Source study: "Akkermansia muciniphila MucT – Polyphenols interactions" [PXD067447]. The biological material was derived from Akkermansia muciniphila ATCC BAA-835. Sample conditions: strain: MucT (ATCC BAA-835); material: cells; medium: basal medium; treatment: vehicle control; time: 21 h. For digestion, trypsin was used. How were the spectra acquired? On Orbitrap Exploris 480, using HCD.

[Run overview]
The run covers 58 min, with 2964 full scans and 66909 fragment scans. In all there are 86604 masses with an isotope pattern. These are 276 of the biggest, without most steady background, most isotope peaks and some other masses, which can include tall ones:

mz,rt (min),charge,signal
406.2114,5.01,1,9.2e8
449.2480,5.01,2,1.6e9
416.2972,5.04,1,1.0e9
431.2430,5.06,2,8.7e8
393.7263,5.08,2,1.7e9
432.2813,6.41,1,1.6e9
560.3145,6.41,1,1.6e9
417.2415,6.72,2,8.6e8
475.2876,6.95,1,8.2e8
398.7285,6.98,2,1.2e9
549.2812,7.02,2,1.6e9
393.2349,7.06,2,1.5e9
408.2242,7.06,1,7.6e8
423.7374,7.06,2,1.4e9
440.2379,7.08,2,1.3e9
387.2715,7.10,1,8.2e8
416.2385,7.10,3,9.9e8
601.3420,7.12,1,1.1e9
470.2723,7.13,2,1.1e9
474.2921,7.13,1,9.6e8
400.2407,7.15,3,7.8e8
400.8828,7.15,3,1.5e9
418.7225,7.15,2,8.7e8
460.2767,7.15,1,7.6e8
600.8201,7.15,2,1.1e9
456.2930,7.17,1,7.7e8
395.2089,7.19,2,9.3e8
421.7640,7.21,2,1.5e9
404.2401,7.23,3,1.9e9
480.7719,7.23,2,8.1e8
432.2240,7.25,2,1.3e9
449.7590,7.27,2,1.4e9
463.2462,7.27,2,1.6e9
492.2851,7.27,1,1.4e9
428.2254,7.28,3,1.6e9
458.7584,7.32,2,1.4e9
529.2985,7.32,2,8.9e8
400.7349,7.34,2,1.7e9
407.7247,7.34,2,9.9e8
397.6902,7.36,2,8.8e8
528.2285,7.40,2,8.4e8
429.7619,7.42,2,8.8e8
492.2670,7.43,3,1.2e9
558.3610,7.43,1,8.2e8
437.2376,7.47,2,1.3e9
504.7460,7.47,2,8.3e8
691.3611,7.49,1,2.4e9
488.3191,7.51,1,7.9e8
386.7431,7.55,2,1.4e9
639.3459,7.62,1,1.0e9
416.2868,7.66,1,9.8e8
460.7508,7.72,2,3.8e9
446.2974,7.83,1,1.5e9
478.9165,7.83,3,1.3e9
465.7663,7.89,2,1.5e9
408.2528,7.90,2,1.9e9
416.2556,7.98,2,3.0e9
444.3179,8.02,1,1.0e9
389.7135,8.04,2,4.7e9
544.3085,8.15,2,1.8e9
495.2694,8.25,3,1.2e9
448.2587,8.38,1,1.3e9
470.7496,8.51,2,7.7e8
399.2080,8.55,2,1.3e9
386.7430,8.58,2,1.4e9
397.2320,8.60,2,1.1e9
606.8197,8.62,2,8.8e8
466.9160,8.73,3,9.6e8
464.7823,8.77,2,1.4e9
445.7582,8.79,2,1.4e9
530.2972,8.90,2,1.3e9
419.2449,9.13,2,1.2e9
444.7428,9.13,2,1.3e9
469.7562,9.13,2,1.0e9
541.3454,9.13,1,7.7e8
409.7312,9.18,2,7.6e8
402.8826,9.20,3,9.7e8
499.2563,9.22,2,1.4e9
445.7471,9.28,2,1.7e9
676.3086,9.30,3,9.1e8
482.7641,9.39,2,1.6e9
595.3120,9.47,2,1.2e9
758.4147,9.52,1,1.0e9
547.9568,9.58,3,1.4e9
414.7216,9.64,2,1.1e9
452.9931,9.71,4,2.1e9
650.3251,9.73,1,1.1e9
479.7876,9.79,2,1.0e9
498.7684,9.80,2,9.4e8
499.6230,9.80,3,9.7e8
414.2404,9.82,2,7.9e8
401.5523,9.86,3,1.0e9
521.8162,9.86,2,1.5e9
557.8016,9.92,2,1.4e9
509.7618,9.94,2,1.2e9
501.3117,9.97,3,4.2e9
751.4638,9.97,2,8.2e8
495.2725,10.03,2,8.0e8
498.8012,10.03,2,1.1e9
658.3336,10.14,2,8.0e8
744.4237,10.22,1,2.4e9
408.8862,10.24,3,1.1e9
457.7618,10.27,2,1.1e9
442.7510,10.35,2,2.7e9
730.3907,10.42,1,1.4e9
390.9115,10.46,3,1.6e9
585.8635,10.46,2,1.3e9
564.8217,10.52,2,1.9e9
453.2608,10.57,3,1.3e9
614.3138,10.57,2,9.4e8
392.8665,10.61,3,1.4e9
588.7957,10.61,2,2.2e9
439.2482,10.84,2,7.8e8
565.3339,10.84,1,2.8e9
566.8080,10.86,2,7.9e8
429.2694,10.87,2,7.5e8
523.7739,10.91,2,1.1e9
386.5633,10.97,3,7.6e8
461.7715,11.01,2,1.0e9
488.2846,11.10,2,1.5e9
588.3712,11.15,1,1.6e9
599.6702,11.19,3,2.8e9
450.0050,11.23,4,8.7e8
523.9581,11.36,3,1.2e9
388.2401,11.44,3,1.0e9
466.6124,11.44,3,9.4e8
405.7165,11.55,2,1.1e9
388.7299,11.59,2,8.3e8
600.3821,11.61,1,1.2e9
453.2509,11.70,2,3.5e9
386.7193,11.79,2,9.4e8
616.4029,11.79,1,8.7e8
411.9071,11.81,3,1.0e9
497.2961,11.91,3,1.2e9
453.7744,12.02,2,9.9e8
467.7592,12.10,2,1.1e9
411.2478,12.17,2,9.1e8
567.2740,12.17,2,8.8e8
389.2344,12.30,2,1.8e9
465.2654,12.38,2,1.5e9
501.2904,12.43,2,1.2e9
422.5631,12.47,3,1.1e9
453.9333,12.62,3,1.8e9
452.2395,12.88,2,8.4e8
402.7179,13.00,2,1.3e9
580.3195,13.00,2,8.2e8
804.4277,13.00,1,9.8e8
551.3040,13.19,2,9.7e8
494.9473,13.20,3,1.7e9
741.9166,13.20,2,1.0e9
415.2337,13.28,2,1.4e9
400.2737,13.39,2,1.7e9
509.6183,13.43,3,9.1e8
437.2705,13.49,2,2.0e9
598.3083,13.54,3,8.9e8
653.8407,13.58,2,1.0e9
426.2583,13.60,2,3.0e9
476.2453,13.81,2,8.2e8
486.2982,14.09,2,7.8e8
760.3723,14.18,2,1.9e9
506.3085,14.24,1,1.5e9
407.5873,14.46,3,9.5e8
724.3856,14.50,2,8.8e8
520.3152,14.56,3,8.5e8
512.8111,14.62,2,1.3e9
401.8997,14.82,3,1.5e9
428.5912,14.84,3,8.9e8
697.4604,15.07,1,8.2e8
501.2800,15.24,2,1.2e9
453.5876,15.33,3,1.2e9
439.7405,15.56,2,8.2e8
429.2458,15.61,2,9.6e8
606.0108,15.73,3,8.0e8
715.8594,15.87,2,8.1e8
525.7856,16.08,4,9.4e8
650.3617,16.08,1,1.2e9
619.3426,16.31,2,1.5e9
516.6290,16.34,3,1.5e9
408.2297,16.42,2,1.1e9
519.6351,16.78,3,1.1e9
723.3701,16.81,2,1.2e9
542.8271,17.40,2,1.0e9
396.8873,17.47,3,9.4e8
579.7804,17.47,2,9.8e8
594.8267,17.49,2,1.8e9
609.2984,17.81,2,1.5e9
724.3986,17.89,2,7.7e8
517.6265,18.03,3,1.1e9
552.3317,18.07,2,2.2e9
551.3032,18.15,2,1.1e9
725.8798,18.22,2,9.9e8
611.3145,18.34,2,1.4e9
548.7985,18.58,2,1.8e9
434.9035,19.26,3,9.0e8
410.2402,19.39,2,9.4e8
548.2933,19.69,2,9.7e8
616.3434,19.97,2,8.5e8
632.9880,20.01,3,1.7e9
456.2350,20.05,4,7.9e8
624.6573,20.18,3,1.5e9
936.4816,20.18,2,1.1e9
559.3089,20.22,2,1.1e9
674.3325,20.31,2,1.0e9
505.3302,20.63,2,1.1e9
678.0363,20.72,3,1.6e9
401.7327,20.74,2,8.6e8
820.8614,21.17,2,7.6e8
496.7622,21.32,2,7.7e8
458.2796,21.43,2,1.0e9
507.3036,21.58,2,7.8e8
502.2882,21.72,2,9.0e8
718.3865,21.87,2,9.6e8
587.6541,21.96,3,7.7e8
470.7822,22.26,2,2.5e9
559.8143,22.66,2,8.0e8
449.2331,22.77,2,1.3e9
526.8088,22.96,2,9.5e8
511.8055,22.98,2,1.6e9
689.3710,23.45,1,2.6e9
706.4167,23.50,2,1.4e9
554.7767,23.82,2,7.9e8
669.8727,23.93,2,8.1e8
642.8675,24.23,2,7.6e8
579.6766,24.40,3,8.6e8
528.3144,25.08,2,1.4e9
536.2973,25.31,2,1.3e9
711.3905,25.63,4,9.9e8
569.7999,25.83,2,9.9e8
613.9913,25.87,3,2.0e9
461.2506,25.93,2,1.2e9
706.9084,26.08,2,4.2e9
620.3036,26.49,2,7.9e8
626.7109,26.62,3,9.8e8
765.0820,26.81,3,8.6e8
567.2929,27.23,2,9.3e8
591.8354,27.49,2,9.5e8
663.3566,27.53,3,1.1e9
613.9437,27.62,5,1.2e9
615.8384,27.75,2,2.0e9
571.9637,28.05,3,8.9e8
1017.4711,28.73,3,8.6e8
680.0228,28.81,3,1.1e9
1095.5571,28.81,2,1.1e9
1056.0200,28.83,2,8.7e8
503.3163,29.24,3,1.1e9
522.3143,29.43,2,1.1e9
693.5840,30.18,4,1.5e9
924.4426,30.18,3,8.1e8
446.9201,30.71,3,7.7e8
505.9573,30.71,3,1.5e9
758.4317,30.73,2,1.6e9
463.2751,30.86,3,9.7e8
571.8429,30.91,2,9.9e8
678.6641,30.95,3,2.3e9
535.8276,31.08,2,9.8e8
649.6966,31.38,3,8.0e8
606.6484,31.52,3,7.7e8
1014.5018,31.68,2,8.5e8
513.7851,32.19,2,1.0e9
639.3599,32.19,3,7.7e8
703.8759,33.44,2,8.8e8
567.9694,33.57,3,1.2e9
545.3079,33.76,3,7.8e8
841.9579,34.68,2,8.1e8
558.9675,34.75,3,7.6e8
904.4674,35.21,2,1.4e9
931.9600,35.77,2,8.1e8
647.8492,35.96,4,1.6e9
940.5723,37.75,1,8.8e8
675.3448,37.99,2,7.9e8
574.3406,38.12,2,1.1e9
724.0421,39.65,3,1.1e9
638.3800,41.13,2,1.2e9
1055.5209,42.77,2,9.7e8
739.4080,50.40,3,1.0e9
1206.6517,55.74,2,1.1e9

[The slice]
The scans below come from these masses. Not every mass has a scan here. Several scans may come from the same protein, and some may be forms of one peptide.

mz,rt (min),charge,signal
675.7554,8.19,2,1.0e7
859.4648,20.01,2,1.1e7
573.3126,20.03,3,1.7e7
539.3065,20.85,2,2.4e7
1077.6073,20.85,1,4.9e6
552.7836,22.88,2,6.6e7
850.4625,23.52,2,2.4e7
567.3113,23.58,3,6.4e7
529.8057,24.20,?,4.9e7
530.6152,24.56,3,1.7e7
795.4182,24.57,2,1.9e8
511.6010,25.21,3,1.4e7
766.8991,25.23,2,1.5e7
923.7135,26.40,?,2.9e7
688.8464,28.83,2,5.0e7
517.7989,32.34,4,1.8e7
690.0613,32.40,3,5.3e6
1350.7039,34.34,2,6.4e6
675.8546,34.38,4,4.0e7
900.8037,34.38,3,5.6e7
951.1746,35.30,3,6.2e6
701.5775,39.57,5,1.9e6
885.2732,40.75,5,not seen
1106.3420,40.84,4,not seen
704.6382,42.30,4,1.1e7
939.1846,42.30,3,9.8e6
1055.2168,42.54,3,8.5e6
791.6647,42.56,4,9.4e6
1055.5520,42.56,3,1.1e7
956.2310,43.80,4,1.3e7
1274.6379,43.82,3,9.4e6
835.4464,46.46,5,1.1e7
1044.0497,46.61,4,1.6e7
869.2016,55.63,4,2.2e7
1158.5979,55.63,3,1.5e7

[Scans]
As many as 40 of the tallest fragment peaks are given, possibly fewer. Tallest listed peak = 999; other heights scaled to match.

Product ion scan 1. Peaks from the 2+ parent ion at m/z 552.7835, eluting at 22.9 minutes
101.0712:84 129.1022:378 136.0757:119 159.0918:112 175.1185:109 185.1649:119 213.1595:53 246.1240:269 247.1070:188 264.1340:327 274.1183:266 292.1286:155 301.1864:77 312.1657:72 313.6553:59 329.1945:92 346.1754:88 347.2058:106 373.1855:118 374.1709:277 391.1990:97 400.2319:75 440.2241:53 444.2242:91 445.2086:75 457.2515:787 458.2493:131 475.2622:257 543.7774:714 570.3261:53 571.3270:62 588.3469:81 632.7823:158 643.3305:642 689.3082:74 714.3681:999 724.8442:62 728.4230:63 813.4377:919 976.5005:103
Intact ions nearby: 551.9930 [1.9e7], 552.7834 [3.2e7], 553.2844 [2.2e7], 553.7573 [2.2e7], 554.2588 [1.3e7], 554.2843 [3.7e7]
Possible peptides:
* QYVAWGAGPR [99%]
Source protein: ATPase associated with various cellular activities AAA_3 (Amuc_2119, B2UPQ0)
What each peak is: y7 = 714.3681; y8 = 813.4377; y5 = 457.2515; precursor-H2O++ = 543.7774; y6 = 643.3305; a2 = 264.1340; b3-NH3 = 374.1709; b2-H2O = 274.1183; b2 = 292.1286; imm(Y) = 136.0757; b3-H2O = 373.1855; imm(W) = 159.0918; y1 = 175.1185; y9 = 976.5005; b3 = 391.1990; y3 = 329.1945; b4-H2O = 444.2242; a1 = 101.0712; y4 = 400.2319; b4-NH3 = 445.2086; y3-NH3 = 312.1657; y6-NH3++ = 313.6553; y5-NH3 = 440.2241

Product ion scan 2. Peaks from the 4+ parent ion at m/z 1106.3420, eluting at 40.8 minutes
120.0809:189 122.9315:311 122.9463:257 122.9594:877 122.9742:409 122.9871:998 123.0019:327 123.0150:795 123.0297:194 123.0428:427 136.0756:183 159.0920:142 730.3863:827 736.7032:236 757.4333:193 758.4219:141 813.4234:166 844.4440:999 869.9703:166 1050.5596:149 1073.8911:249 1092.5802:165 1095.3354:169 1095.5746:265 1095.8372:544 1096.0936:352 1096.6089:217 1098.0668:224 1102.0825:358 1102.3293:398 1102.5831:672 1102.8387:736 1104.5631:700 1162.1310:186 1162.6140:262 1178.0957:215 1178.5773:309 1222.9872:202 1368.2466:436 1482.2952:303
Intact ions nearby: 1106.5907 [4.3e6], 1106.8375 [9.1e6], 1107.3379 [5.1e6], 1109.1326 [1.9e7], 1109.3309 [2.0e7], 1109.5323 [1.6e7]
Possible peptides:
* AALQGSYIVRREDIDAIVEPVLMHRVVTNFAAESQGITPR [60%]
Source protein: ATPase associated with various cellular activities AAA_3 (Amuc_2119, B2UPQ0), if the peptide is right
What each peak is: b15++ = 844.4440; b13++ = 730.3863; precursor-NH3++++ 3rd isotope = 1102.8387; precursor-NH3++++ 2nd isotope = 1102.5831; y25++ = 1368.2466; precursor-NH3++++ isotope = 1102.3293; precursor-NH3++++ = 1102.0825; y27++ = 1482.2952; imm(F) = 120.0809; y21++ = 1162.1310; imm(Y) = 136.0756; b19++ = 1050.5596; y7 = 758.4219

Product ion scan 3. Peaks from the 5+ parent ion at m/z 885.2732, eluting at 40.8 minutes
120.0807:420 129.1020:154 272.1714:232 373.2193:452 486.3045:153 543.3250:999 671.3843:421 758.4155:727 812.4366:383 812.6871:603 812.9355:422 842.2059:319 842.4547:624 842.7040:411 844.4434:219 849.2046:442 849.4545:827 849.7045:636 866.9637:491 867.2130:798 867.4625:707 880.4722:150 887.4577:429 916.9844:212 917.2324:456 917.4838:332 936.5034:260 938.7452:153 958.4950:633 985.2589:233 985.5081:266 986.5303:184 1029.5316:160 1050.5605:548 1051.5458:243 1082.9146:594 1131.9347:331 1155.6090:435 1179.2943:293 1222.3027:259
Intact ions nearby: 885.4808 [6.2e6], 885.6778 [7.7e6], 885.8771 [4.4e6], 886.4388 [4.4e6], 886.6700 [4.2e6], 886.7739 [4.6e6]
Possible peptides:
* AALQGSYIVRREDIDAIVEPVLMHRVVTNFAAESQGITPR [90%]
Source protein: ATPase associated with various cellular activities AAA_3 (Amuc_2119, B2UPQ0)
What each peak is: y5 = 543.3250; y7 = 758.4155; y9 = 958.4950; b29+++ = 1082.9146; b19++ = 1050.5605; y3 = 373.2193; b31+++ = 1155.6090; y8 = 887.4577; y6 = 671.3843; imm(F) = 120.0807; b30+++ = 1131.9347; b32+++ = 1179.2943; b17++ = 936.5034; b33+++ = 1222.3027; y2 = 272.1714; b15++ = 844.4434; y10 = 1029.5316; y4 = 486.3045

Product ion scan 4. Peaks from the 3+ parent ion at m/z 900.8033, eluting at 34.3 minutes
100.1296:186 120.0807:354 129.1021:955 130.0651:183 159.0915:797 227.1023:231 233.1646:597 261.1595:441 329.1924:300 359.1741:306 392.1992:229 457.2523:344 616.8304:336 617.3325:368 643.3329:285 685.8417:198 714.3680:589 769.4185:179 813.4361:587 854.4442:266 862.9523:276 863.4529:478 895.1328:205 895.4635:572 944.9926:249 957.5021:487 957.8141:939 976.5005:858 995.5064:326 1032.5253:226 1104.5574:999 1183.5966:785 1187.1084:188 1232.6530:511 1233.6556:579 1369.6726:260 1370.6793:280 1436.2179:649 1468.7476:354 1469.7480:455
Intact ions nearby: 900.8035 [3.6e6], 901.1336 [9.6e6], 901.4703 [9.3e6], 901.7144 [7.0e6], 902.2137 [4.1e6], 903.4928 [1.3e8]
Compared with scan 1, the neutral mass is about 1595.84 Da heavier. Shared peaks include scan 1's y5, y6, y7, y8 and y9.
Possible peptides:
* ATRPTLETSPEWVKQYVAWGAGPR [99%]
Source protein: ATPase associated with various cellular activities AAA_3 (Amuc_2119, B2UPQ0)
What each peak is: y10 = 1104.5574; y9 = 976.5005; imm(W) = 159.0915; b11 = 1183.5966; y7 = 714.3680; y8 = 813.4361; y11 isotope = 1233.6556; precursor-NH3+++ isotope = 895.4635; y11 = 1232.6530; b9 = 957.5021; y15-H2O++ = 863.4529; b13 isotope = 1469.7480; y11++ isotope = 617.3325; b13 = 1468.7476; y5 = 457.2523; y11++ = 616.8304; b3 = 329.1924; y6 = 643.3329; b12 isotope = 1370.6793; b15++ = 862.9523; b15-NH3++ = 854.4442; b12 = 1369.6726; internal PE = 227.1023; precursor-NH3+++ = 895.1328; b7 = 769.4185

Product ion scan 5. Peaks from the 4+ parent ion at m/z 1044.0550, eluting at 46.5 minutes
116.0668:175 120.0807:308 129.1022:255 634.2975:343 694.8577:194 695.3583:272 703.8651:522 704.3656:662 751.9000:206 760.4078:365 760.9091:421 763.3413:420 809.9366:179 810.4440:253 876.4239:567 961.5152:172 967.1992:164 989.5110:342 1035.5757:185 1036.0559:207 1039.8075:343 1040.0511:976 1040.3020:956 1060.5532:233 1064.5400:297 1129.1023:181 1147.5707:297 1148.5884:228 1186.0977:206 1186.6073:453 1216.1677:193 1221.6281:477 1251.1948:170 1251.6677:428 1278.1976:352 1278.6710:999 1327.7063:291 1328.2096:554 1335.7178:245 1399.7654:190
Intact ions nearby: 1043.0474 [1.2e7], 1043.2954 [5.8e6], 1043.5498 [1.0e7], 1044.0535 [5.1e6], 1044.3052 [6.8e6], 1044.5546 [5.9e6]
Possible peptides:
* QFEFIRGPVFANIVLADEINRAPAKTQSALLEAMQER [90%]
Source protein: ATPase associated with various cellular activities AAA_3 (Amuc_2119, B2UPQ0)
What each peak is: precursor-NH3++++ isotope = 1040.0511; precursor-NH3++++ 2nd isotope = 1040.3020; b12++ isotope = 704.3656; y7 = 876.4239; y24++ isotope = 1328.2096; b12++ = 703.8651; b10 = 1221.6281; y21++ isotope = 1186.6073; b13++ isotope = 760.9091; y6 = 763.3413; b13++ = 760.4078; precursor-NH3++++ = 1039.8075; y5 = 634.2975; y8 = 989.5110; imm(F) = 120.0807; y10 = 1147.5707; y24++ = 1327.7063; b12-NH3++ = 695.3583; b14++ isotope = 810.4440; y9 = 1060.5532; b13-NH3++ = 751.9000; y21++ = 1186.0977; b12-H2O++ = 694.8577; b20-NH3++ = 1129.1023; b14++ = 809.9366

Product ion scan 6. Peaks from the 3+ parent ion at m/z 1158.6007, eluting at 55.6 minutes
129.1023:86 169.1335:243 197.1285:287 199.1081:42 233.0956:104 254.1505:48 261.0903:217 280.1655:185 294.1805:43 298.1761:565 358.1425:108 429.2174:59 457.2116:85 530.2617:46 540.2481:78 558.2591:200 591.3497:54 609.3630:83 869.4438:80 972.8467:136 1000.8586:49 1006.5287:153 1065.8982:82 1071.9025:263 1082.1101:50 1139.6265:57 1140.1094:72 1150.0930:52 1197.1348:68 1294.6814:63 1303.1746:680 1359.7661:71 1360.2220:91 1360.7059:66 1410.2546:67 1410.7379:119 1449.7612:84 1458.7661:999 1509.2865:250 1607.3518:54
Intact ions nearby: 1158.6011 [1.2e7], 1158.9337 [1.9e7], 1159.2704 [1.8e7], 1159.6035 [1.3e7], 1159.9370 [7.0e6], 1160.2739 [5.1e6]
Possible peptides:
* MEPVTPTLPDDDVAAIDRLGAIYKELSSELSK [90%]
Source protein: ATPase associated with various cellular activities AAA_3 (Amuc_2119, B2UPQ0)
What each peak is: y27++ = 1458.7661; y24++ = 1303.1746; internal PVT = 298.1761; internal PV = 197.1285; y30+++ = 1071.9025; y28++ = 1509.2865; internal PV-CO = 169.1335; b2 = 261.0903; b5 = 558.2591; internal PVT-H2O = 280.1655; b3 = 358.1425; a2 = 233.0956; y1-H2O = 129.1023; b4 = 457.2116; y27-H2O++ = 1449.7612; internal PVTPTL = 609.3630; b8 = 869.4438; b5-H2O = 540.2481; y22++ = 1197.1348; y26++ = 1410.2546; a4 = 429.2174; y21++ = 1139.6265; y30++ = 1607.3518; y20++ = 1082.1101; a5 = 530.2617; internal TP = 199.1081

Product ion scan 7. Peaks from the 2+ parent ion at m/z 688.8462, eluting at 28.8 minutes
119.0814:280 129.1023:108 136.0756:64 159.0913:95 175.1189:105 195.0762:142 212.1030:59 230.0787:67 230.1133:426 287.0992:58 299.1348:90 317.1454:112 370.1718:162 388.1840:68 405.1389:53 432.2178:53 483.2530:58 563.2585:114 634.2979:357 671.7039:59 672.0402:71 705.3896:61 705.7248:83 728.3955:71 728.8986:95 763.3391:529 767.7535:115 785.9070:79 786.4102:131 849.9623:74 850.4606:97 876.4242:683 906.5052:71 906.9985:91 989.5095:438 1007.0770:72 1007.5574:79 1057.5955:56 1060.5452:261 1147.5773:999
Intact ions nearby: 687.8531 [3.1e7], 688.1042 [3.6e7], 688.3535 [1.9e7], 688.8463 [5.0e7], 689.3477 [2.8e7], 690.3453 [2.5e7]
Relative to scan 5, the neutral mass is about 2796.51 Da lighter. Recurring here: that scan's y5, y6, y7, y8, y9 and y10.
Possible peptides:
* TQSALLEAMQER [99%]
Source protein: ATPase associated with various cellular activities AAA_3 (Amuc_2119, B2UPQ0)
What each peak is: y10 = 1147.5773; y7 = 876.4242; y6 = 763.3391; y8 = 989.5095; b2 = 230.1133; y5 = 634.2979; y9 = 1060.5452; b4-H2O = 370.1718; y4 = 563.2585; b3 = 317.1454; y1 = 175.1189; b3-H2O = 299.1348; b4 = 388.1840; b2-H2O = 212.1030; b5-H2O = 483.2530; y3 = 432.2178

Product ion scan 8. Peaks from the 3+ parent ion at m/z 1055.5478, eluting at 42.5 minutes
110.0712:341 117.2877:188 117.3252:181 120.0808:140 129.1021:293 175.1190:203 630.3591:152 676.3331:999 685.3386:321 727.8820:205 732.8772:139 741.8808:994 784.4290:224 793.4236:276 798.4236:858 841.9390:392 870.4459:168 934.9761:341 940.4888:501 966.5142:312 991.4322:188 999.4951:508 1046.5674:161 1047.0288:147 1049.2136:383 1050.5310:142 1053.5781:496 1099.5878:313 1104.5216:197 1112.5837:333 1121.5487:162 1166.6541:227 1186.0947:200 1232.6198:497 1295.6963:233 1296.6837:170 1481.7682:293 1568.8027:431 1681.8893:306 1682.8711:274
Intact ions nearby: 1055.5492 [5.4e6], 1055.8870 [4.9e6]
Possible peptides:
* ETTGTRSEELKHILSGEEIIFYQDLVR as its M+1 isotope [99%]
Source protein: ATPase associated with various cellular activities AAA_3 (Amuc_2119, B2UPQ0)
What each peak is: b12-H2O++ = 676.3331; b13++ = 741.8808; b14++ = 798.4236; b18++ = 999.4951; y7 = 940.4888; b11 = 1232.6198; y8 = 1053.5781; y13 = 1568.8027; b15++ = 841.9390; precursor-H2O+++ = 1049.2136; imm(H) = 110.0712; b17++ = 934.9761; b20++ = 1112.5837; b12++ = 685.3386; y16++ = 966.5142; y14 = 1681.8893; y12 = 1481.7682; y6 = 793.4236; b15 = 1682.8711; y10 = 1295.6963; y9 = 1166.6541; y1 = 175.1190; b21++ = 1186.0947; b10 = 1104.5216; b9 = 991.4322; b16++ = 870.4459; y5 = 630.3591; b19-H2O++ = 1047.0288; imm(F) = 120.0808; b13-H2O++ = 732.8772

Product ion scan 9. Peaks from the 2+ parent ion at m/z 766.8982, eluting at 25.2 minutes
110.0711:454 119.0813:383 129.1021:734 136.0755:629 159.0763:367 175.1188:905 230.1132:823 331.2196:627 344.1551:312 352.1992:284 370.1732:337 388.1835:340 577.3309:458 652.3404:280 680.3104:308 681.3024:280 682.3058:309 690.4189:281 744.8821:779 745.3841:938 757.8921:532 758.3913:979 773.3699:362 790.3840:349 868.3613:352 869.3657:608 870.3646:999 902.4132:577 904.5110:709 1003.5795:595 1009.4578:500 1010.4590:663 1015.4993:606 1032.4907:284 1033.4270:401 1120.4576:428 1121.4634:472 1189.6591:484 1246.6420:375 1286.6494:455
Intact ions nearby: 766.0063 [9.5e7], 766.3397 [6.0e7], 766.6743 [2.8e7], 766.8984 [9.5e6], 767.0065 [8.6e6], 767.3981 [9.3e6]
Against scan 7, the neutral mass is about 156.10 Da heavier. The peaks in common include that scan's b2, b4 and y1.
Possible peptides:
* TQSALLEAMQERR [90%]
Source protein: ATPase associated with various cellular activities AAA_3 (Amuc_2119, B2UPQ0)
What each peak is: y1 = 175.1188; b2 = 230.1132; y2 = 331.2196; y8-NH3 = 1015.4993; y7-NH3 = 902.4132; precursor-H2O++ = 757.8921; y11-NH3 = 1286.6494; y6-NH3 = 773.3699; b4 = 388.1835; b4-H2O = 370.1732; y11++ = 652.3404

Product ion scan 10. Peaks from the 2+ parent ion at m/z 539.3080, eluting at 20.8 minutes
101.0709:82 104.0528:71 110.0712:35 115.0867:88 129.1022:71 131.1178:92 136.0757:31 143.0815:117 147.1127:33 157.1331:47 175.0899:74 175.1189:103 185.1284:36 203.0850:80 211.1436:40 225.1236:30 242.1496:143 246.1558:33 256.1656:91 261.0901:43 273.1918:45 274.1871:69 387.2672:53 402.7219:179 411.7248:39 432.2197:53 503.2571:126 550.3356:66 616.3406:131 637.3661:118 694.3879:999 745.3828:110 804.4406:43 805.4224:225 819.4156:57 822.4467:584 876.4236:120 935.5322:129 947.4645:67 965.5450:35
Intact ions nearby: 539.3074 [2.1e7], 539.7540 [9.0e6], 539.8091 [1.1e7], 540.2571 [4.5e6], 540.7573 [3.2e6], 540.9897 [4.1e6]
Possible peptides:
* AALQGSYIVR [99%]
Source protein: ATPase associated with various cellular activities AAA_3 (Amuc_2119, B2UPQ0)
What each peak is: y6 = 694.3879; y7 = 822.4467; y7-NH3 = 805.4224; y7-H2O++ = 402.7219; internal LQ = 242.1496; y8 = 935.5322; y5 = 637.3661; b2 = 143.0815; y1 = 175.1189; b3 = 256.1656; a2 = 115.0867; imm(Q) = 101.0709; y2 = 274.1871; y4 = 550.3356; y3 = 387.2672; internal AL-CO = 157.1331; y7++ = 411.7248; internal AL = 185.1284; imm(Y) = 136.0757
Probably co-isolated: MAMELAGEAR (2+), giving b2 = 203.0850; y2 = 246.1558; y4 = 432.2197; y5 = 503.2571; y6 = 616.3406; y7 = 745.3828; y8 = 876.4236; y9 = 947.4645

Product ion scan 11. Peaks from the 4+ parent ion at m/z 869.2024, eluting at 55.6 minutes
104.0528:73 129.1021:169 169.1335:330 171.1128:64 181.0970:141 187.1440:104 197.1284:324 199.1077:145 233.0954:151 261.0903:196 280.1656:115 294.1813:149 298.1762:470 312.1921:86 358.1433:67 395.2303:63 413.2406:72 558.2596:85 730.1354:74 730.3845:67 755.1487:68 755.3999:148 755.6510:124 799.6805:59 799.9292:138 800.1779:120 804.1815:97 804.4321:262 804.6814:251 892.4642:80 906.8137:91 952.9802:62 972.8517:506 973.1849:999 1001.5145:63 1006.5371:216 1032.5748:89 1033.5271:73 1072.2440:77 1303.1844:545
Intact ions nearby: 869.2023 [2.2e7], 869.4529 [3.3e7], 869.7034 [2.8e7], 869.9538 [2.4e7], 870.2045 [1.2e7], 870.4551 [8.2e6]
The same neutral mass as scan 6, at another charge and at about the same time. Recurring here: scan 6's b2, b3, b5 and y24++.
Possible peptides:
* MEPVTPTLPDDDVAAIDRLGAIYKELSSELSK [90%]
Source protein: ATPase associated with various cellular activities AAA_3 (Amuc_2119, B2UPQ0)
What each peak is: y27+++ isotope = 973.1849; y24++ = 1303.1844; y27+++ = 972.8517; internal PVT = 298.1762; y30++++ isotope = 804.4321; y30++++ 2nd isotope = 804.6814; y28+++ = 1006.5371; b2 = 261.0903; y1-H2O = 129.1021; a2 = 233.0954; internal PTL-H2O = 294.1813; internal PVT-H2O = 280.1656; y30++++ = 804.1815; y25+++ = 906.8137; y19++ = 1032.5748; internal PTL = 312.1921; b5 = 558.2596; y8 = 892.4642; imm(M) = 104.0528; internal TPTL = 413.2406; b3 = 358.1433; internal PVTP = 395.2303

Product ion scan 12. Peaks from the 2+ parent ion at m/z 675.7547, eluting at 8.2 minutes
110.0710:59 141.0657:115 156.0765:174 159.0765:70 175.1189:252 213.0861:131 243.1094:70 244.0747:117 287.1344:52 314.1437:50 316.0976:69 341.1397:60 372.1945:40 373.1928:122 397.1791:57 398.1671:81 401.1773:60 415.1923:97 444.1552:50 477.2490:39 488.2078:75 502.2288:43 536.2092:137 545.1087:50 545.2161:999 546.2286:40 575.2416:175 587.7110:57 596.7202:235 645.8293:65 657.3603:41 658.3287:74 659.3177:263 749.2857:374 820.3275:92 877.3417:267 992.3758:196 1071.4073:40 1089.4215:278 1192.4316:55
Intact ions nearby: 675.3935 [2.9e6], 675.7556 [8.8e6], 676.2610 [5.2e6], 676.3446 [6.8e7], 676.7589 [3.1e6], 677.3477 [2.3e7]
Possible peptides: none found

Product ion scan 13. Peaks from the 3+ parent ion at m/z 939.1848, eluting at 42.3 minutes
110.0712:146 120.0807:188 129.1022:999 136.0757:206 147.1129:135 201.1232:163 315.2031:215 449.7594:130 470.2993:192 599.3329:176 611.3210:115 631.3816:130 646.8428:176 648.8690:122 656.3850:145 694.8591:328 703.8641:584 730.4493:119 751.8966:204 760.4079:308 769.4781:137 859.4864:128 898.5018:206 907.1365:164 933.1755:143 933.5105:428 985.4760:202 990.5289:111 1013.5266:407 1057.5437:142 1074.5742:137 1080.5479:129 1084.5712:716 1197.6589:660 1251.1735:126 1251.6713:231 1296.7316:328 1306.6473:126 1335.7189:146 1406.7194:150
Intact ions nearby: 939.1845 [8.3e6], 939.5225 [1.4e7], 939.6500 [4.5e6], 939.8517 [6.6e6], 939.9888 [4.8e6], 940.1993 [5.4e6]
Relative to scan 5, this peptide measures about 1357.66 Da lighter. The peaks in common include scan 5's b12++ and b13++. Shifted by that mass, divided by the ion's charge: scan 5's y24++ to 648.8690 (y12++ here).
Possible peptides:
* QFEFIRGPVFANIVLADEINRAPAK [99%]
Source protein: ATPase associated with various cellular activities AAA_3 (Amuc_2119, B2UPQ0)
What each peak is: y1-H2O = 129.1022; y10 = 1084.5712; y11 = 1197.6589; b12++ = 703.8641; precursor-NH3+++ = 933.5105; b12-H2O++ = 694.8591; y12 = 1296.7316; b13++ = 760.4079; b22++ isotope = 1251.6713; y3 = 315.2031; b13-NH3++ = 751.8966; imm(F) = 120.0807; y11++ = 599.3329; b11++ = 646.8428; y2-NH3 = 201.1232; b12 = 1406.7194; y24-NH3++ = 1335.7189; y6 = 656.3850; precursor-H2O+++ = 933.1755; b9-NH3 = 1057.5437; b9 = 1074.5742; y1 = 147.1129; y8++ = 449.7594; b22++ = 1251.1735; y12++ = 648.8690; b10++ = 611.3210

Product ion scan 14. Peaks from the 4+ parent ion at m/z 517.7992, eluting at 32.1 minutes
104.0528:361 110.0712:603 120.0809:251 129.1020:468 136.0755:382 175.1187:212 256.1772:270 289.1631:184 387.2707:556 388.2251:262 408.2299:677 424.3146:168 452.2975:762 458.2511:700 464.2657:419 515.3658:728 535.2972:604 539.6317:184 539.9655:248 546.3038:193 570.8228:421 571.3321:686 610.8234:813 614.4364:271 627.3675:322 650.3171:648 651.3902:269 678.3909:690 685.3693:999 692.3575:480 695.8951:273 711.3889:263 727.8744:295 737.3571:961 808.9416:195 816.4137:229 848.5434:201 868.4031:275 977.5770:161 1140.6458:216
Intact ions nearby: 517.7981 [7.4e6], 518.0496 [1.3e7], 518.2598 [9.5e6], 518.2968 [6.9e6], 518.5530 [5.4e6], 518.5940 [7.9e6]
Possible peptides:
* RVPVPEHIYEYAVKLVR [99%]
Source protein: ATPase associated with various cellular activities AAA_3 (Amuc_2119, B2UPQ0)
What each peak is: b10++ = 610.8234; b4 = 452.2975; y4 = 515.3658; b6 = 678.3909; b7++ = 408.2299; imm(H) = 110.0712; y3 = 387.2707; b11++ = 692.3575; y9++ = 570.8228; y11+++ = 464.2657; imm(Y) = 136.0755; y10++ = 627.3675; b12++ = 727.8744; y11++ = 695.8951; y5 = 614.4364; b2 = 256.1772; b2-NH3++ = 120.0809; y13+++ isotope = 539.9655; y9 = 1140.6458; y1 = 175.1187; y13++ = 808.9416; b9++ = 546.3038; y13+++ = 539.6317; y8 = 977.5770
Probably co-isolated: RGPFLNMSDFVNR (3+), giving y2 = 289.1631; b4 = 458.2511; y4 = 535.2972; b5 = 571.3321; y6 = 737.3571; b7 = 816.4137; y7 = 868.4031

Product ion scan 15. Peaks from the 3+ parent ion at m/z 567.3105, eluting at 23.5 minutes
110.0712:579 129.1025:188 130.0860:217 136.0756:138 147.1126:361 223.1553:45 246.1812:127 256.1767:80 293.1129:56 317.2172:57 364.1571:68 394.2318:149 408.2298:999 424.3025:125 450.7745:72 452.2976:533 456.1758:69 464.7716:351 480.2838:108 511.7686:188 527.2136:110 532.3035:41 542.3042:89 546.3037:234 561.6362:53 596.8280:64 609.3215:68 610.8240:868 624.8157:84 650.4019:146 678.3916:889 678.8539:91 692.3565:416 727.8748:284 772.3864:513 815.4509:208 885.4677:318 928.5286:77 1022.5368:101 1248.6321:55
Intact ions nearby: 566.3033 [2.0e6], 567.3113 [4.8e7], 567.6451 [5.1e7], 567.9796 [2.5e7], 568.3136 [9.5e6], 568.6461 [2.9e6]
Compared with scan 14, this peptide measures about 368.26 Da lighter. Shared peaks include that scan's b2, b4, b6, b7++, b9++, b10++, b11++ and b12++. Moved by the same mass, divided by the ion's charge: scan 14's y4 to 147.1126 (y1 here), y5 to 246.1812 (y2 here), y8 to 609.3215 (y5 here), y9 to 772.3864 (y6 here), y11++ to 511.7686 (y8++ here).
Possible peptides:
* RVPVPEHIYEYAVK [99%]
Source protein: ATPase associated with various cellular activities AAA_3 (Amuc_2119, B2UPQ0)
What each peak is: b7++ = 408.2298; b6 = 678.3916; b10++ = 610.8240; imm(H) = 110.0712; b4 = 452.2976; y6 = 772.3864; b11++ = 692.3565; y1 = 147.1126; b8++ = 464.7716; y7 = 885.4677; b12++ = 727.8748; b9++ = 546.3037; y1-NH3 = 130.0860; b7 = 815.4509; y1-H2O = 129.1025; y8++ = 511.7686; a6 = 650.4019; imm(Y) = 136.0756; y2 = 246.1812; a4 = 424.3025; internal YEYA = 527.2136; y4 = 480.2838; y8 = 1022.5368; y10++ = 624.8157; b2 = 256.1767; b8 = 928.5286; internal YEY = 456.1758; y5 = 609.3215; y3 = 317.2172; internal YE = 293.1129; y10 = 1248.6321; precursor-NH3+++ = 561.6362

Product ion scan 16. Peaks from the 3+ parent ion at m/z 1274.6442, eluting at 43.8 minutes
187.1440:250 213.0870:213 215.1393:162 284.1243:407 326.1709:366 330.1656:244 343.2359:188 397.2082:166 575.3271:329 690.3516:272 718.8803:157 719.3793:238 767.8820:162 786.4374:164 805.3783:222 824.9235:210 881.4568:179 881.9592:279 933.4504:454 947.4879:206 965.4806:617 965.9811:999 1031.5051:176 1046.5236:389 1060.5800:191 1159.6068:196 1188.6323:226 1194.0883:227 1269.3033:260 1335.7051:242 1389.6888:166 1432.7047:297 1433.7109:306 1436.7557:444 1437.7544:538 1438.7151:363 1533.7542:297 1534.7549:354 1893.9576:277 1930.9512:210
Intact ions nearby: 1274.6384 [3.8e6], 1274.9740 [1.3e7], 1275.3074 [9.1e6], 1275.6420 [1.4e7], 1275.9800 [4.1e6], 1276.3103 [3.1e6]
Possible peptides:
* TLDLSFNRIQFTPDLMPADITGTDIIQDDSAGGKR [99%]
Source protein: ATPase associated with various cellular activities AAA_3 (Amuc_2119, B2UPQ0)
What each peak is: y19++ isotope = 965.9811; y19++ = 965.4806; b12 isotope = 1437.7544; b12 = 1436.7557; internal PAD = 284.1243; y10 = 1046.5236; internal PDL = 326.1709; y15 isotope = 1534.7549; y6 = 575.3271; y14 isotope = 1433.7109; y14 = 1432.7047; y15 = 1533.7542; b15++ isotope = 881.9592; y7 = 690.3516; a2 = 187.1440; b3 = 330.1656; b11 = 1335.7051; b12++ isotope = 719.3793; b10 = 1188.6323; y8 = 805.3783; internal PD = 213.0870; b14++ = 824.9235; b8 = 947.4879; y11 = 1159.6068; b9 = 1060.5800; b15++ = 881.4568; internal PADI = 397.2082; b2 = 215.1393; b12++ = 718.8803

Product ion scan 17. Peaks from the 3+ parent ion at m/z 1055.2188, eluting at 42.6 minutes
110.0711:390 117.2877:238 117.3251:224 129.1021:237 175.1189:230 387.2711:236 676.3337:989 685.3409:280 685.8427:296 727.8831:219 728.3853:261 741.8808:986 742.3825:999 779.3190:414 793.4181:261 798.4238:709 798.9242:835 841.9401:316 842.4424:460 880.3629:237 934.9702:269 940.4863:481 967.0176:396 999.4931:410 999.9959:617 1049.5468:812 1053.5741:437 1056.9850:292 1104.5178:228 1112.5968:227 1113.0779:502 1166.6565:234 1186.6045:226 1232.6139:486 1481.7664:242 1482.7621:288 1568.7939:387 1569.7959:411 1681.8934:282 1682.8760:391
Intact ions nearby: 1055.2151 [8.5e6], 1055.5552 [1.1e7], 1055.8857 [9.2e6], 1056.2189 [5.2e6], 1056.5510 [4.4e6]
Possible peptides:
* ETTGTRSEELKHILSGEEIIFYQDLVR [99%]
Source protein: ATPase associated with various cellular activities AAA_3 (Amuc_2119, B2UPQ0)
What each peak is: b13++ isotope = 742.3825; b12-H2O++ = 676.3337; b13++ = 741.8808; b14++ isotope = 798.9242; precursor-NH3+++ = 1049.5468; b14++ = 798.4238; b18++ isotope = 999.9959; b11 = 1232.6139; y7 = 940.4863; b15++ isotope = 842.4424; y8 = 1053.5741; y13 isotope = 1569.7959; b18++ = 999.4931; b15 = 1682.8760; imm(H) = 110.0711; y13 = 1568.7939; b15++ = 841.9401; b12++ isotope = 685.8427; b13 = 1482.7621; y14 = 1681.8934; b12++ = 685.3409; b17++ = 934.9702; y6 = 793.4181; y12 = 1481.7664; y3 = 387.2711; y9 = 1166.6565; y1 = 175.1189; b10 = 1104.5178

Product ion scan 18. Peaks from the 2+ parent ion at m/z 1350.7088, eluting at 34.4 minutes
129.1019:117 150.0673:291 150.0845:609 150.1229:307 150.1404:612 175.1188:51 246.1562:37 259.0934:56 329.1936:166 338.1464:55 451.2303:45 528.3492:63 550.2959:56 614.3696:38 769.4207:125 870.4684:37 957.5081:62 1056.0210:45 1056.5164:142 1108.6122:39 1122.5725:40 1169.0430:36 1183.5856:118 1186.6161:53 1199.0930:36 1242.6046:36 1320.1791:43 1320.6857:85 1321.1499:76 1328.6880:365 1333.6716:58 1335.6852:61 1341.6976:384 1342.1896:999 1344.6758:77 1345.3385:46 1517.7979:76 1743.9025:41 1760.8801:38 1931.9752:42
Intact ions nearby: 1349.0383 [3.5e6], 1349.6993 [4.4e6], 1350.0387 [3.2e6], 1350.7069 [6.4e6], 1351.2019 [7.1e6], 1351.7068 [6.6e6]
The same neutral mass as scan 4, at another charge and at about the same time. The peaks in common include that scan's b3, b7, b9 and b11.
Possible peptides:
* ATRPTLETSPEWVKQYVAWGAGPR [90%]
Source protein: ATPase associated with various cellular activities AAA_3 (Amuc_2119, B2UPQ0)
What each peak is: precursor-NH3++ = 1342.1896; precursor-H2O++ = 1341.6976; b3 = 329.1936; b7 = 769.4207; b11 = 1183.5856; y13 = 1517.7979; b9 = 957.5081; b21++ = 1186.6161; y1 = 175.1188; y17 = 1931.9752; y15 = 1743.9025; b19++ = 1122.5725; b8 = 870.4684

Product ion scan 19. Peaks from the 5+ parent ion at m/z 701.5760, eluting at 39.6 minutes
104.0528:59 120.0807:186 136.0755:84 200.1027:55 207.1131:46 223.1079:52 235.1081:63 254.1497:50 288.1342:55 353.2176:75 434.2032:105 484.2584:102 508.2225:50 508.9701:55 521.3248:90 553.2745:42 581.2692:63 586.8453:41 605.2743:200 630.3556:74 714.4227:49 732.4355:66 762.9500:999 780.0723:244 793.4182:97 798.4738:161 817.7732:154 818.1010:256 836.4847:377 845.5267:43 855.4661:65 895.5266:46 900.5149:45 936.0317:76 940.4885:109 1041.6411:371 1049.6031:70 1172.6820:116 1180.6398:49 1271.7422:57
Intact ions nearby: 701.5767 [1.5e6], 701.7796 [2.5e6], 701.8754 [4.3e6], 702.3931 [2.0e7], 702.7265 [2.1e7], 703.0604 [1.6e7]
Possible peptides:
* IARETTGTRSEELKHILSGEEIIFYQDLVR [60%]
Source protein: ATPase associated with various cellular activities AAA_3 (Amuc_2119, B2UPQ0), if the peptide is right
What each peak is: b22+++ isotope = 818.1010; b21+++ = 780.0723; imm(F) = 120.0807; b22+++ = 817.7732; y7 = 940.4885; y6 = 793.4182; imm(Y) = 136.0755; y5 = 630.3556; b15++ = 855.4661
Probably co-isolated: KLTGGLDLPPGMGF (2+), giving y2 = 223.1079; y5 = 508.2225; y6 = 605.2743; b8 = 798.4738; b9 = 895.5266; b11 = 1049.6031; b12 = 1180.6398

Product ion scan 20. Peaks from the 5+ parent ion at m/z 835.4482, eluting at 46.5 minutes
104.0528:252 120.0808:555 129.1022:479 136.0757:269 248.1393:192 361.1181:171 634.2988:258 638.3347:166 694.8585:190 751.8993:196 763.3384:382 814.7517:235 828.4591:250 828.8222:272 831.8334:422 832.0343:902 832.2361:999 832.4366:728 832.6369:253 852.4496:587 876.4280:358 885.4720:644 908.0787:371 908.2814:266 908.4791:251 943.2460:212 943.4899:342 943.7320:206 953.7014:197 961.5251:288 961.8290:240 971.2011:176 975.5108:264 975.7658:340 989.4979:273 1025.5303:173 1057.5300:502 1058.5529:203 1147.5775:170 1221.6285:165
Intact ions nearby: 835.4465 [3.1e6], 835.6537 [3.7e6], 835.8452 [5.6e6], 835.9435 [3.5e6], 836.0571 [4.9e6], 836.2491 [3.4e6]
The same neutral mass as scan 5, at another charge and at about the same time. Shared peaks include scan 5's b10, y5, y6, y7, y8 and y10.
Possible peptides:
* QFEFIRGPVFANIVLADEINRAPAKTQSALLEAMQER [90%]
Source protein: ATPase associated with various cellular activities AAA_3 (Amuc_2119, B2UPQ0)
What each peak is: precursor-NH3^5 isotope = 832.2361; precursor-NH3^5 = 832.0343; precursor-NH3^5 2nd isotope = 832.4366; y24+++ = 885.4720; y23+++ = 852.4496; imm(F) = 120.0808; b9-NH3 = 1057.5300; precursor-H2O^5 = 831.8334; y6 = 763.3384; y7 = 876.4280; y8 = 989.4979; b8 = 975.5108; y5 = 634.2988; precursor-NH3^5 3rd isotope = 832.6369; imm(M) = 104.0528; y22+++ = 814.7517; b13-NH3++ = 751.8993; a2 = 248.1393; b12-H2O++ = 694.8585; y10 = 1147.5775; b11-NH3++ = 638.3347; b10 = 1221.6285

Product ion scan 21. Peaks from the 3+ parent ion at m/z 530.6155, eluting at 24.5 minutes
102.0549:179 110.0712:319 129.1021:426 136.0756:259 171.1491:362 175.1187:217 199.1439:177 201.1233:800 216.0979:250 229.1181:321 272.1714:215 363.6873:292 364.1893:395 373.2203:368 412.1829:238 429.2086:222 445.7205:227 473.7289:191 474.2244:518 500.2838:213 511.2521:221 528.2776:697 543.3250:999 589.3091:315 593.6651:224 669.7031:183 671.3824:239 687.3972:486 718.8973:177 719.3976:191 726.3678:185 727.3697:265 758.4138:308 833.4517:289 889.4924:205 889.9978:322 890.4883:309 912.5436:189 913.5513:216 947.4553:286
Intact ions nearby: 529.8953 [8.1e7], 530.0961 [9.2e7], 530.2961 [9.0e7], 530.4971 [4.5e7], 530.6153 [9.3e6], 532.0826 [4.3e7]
Against scan 3, this peptide measures about 2832.50 Da lighter. Shared peaks include that scan's y2, y3, y5, y6 and y7.
Possible peptides:
* VVTNFAAESQGITPR [99%]
Source protein: ATPase associated with various cellular activities AAA_3 (Amuc_2119, B2UPQ0)
What each peak is: y5 = 543.3250; y3 = 373.2203; a2 = 171.1491; y7 = 758.4138; y6 = 671.3824; y1 = 175.1187; y2 = 272.1714; imm(E) = 102.0549; b2 = 199.1439
Probably co-isolated: KGENVIDILDLHEKEPKPVRGMK (5+), giving b4 = 429.2086; b5 = 528.2776; y6 = 687.3972; y8 = 912.5436

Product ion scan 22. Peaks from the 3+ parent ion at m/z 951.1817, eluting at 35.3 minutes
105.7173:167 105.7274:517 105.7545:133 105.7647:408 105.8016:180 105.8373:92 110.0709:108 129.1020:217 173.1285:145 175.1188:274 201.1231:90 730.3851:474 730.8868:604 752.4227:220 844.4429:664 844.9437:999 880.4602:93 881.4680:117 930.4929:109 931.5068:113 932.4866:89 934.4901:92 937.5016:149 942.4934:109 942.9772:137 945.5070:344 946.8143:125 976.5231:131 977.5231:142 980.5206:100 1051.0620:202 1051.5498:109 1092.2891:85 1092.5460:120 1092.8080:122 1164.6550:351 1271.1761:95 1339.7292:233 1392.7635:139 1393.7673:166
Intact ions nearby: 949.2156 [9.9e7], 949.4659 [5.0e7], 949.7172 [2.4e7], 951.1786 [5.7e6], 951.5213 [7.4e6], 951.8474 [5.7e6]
Possible peptides:
* AALQGSYIVRREDIDAIVEPVLMHR [90%]
Source protein: ATPase associated with various cellular activities AAA_3 (Amuc_2119, B2UPQ0)
What each peak is: b15++ isotope = 844.9437; b15++ = 844.4429; b13++ isotope = 730.8868; b13++ = 730.3851; y10 = 1164.6550; precursor-NH3+++ = 945.5070; y1 = 175.1188; y6 = 752.4227; y12 isotope = 1393.7673; b18-NH3++ = 977.5231; y12 = 1392.7635; y7 = 881.4680; imm(H) = 110.0709

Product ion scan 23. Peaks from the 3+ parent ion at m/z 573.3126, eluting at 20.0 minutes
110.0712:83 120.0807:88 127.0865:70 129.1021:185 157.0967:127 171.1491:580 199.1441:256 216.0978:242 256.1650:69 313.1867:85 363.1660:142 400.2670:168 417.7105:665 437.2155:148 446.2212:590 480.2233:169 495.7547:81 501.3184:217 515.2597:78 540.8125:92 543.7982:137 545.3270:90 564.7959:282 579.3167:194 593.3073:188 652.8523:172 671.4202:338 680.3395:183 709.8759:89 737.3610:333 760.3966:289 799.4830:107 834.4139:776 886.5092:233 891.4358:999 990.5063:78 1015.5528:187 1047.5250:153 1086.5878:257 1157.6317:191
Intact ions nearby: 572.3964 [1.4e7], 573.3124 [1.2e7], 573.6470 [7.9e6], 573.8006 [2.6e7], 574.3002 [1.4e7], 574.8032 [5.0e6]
Relative to scan 21, the neutral mass is about 128.09 Da heavier. Shared peaks include that scan's b2. Shifted by that mass: that scan's y2 to 400.2670 (y3 here), y3 to 501.3184 (y4 here), y5 to 671.4202 (y6 here), y6 to 799.4830 (y7 here), y7 to 886.5092 (y8 here).
Possible peptides:
* VVTNFAAESQGITPRK [99%]
Source protein: ATPase associated with various cellular activities AAA_3 (Amuc_2119, B2UPQ0)
What each peak is: a2 = 171.1491; y6 = 671.4202; y14++ = 760.3966; y10 = 1086.5878; b2 = 199.1441; y8 = 886.5092; y4 = 501.3184; y11++ = 579.3167; y11 = 1157.6317; y9 = 1015.5528; y1-H2O = 129.1021; y12++ = 652.8523; y3 = 400.2670; internal TNF = 363.1660; y10++ = 543.7982; y7 = 799.4830; y13++ = 709.8759; imm(F) = 120.0807
Probably co-isolated: VGVGPGSICTTR (2+), giving b2 = 157.0967; b3 = 256.1650; b4 = 313.1867; y4 = 480.2233; y5 = 593.3073; y6 = 680.3395; y7 = 737.3610; y8 = 834.4139; y9 = 891.4358; y10 = 990.5063; y11 = 1047.5250

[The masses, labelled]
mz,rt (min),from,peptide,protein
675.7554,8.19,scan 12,not assigned,-
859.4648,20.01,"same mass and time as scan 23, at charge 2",VVTNFAAESQGITPRK,ATPase associated with various cellular activities AAA_3 (B2UPQ0)
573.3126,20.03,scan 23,VVTNFAAESQGITPRK,ATPase associated with various cellular activities AAA_3 (B2UPQ0)
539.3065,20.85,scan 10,AALQGSYIVR,ATPase associated with various cellular activities AAA_3 (B2UPQ0)
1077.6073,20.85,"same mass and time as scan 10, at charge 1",AALQGSYIVR,ATPase associated with various cellular activities AAA_3 (B2UPQ0)
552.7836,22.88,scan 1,QYVAWGAGPR,ATPase associated with various cellular activities AAA_3 (B2UPQ0)
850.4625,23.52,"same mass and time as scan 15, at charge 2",RVPVPEHIYEYAVK,ATPase associated with various cellular activities AAA_3 (B2UPQ0)
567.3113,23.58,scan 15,RVPVPEHIYEYAVK,ATPase associated with various cellular activities AAA_3 (B2UPQ0)
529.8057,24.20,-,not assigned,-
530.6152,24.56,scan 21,VVTNFAAESQGITPR,ATPase associated with various cellular activities AAA_3 (B2UPQ0)
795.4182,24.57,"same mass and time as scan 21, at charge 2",VVTNFAAESQGITPR,ATPase associated with various cellular activities AAA_3 (B2UPQ0)
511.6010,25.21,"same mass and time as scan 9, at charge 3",TQSALLEAMQERR,ATPase associated with various cellular activities AAA_3 (B2UPQ0)
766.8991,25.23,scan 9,TQSALLEAMQERR,ATPase associated with various cellular activities AAA_3 (B2UPQ0)
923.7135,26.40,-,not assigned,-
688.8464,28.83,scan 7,TQSALLEAMQER,ATPase associated with various cellular activities AAA_3 (B2UPQ0)
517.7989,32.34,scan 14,RVPVPEHIYEYAVKLVR,ATPase associated with various cellular activities AAA_3 (B2UPQ0)
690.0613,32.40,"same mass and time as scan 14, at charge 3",RVPVPEHIYEYAVKLVR,ATPase associated with various cellular activities AAA_3 (B2UPQ0)
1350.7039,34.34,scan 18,ATRPTLETSPEWVKQYVAWGAGPR,ATPase associated with various cellular activities AAA_3 (B2UPQ0)
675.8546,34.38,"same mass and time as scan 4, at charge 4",ATRPTLETSPEWVKQYVAWGAGPR,ATPase associated with various cellular activities AAA_3 (B2UPQ0)
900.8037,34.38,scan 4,ATRPTLETSPEWVKQYVAWGAGPR,ATPase associated with various cellular activities AAA_3 (B2UPQ0)
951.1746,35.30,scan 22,AALQGSYIVRREDIDAIVEPVLMHR,ATPase associated with various cellular activities AAA_3 (B2UPQ0)
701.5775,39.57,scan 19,IARETTGTRSEELKHILSGEEIIFYQDLVR (uncertain),"ATPase associated with various cellular activities AAA_3 (B2UPQ0), if the peptide is right"
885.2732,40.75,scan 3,AALQGSYIVRREDIDAIVEPVLMHRVVTNFAAESQGITPR,ATPase associated with various cellular activities AAA_3 (B2UPQ0)
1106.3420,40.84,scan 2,AALQGSYIVRREDIDAIVEPVLMHRVVTNFAAESQGITPR (uncertain),"ATPase associated with various cellular activities AAA_3 (B2UPQ0), if the peptide is right"
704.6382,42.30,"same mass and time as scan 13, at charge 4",QFEFIRGPVFANIVLADEINRAPAK,ATPase associated with various cellular activities AAA_3 (B2UPQ0)
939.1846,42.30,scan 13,QFEFIRGPVFANIVLADEINRAPAK,ATPase associated with various cellular activities AAA_3 (B2UPQ0)
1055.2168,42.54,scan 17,ETTGTRSEELKHILSGEEIIFYQDLVR,ATPase associated with various cellular activities AAA_3 (B2UPQ0)
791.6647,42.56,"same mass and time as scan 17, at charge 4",ETTGTRSEELKHILSGEEIIFYQDLVR,ATPase associated with various cellular activities AAA_3 (B2UPQ0)
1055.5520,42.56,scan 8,ETTGTRSEELKHILSGEEIIFYQDLVR as its M+1 isotope,ATPase associated with various cellular activities AAA_3 (B2UPQ0)
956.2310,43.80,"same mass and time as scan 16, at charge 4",TLDLSFNRIQFTPDLMPADITGTDIIQDDSAGGKR,ATPase associated with various cellular activities AAA_3 (B2UPQ0)
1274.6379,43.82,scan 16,TLDLSFNRIQFTPDLMPADITGTDIIQDDSAGGKR,ATPase associated with various cellular activities AAA_3 (B2UPQ0)
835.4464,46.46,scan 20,QFEFIRGPVFANIVLADEINRAPAKTQSALLEAMQER,ATPase associated with various cellular activities AAA_3 (B2UPQ0)
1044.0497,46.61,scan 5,QFEFIRGPVFANIVLADEINRAPAKTQSALLEAMQER,ATPase associated with various cellular activities AAA_3 (B2UPQ0)
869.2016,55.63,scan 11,MEPVTPTLPDDDVAAIDRLGAIYKELSSELSK,ATPase associated with various cellular activities AAA_3 (B2UPQ0)
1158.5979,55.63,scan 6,MEPVTPTLPDDDVAAIDRLGAIYKELSSELSK,ATPase associated with various cellular activities AAA_3 (B2UPQ0)

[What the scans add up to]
- Scans 1, 3, 4, 5, 6, 7, 8, 9, 10, 11, 13, 14, 15, 16, 17, 18, 20, 21, 22 and 23: 16 peptides of ATPase associated with various cellular activities AAA_3 (Amuc_2119, B2UPQ0). These scans cover residues 1-32, 74-146, 205-272 and 285-325 of its 334 residues. Scans 2 and 19 may belong here too.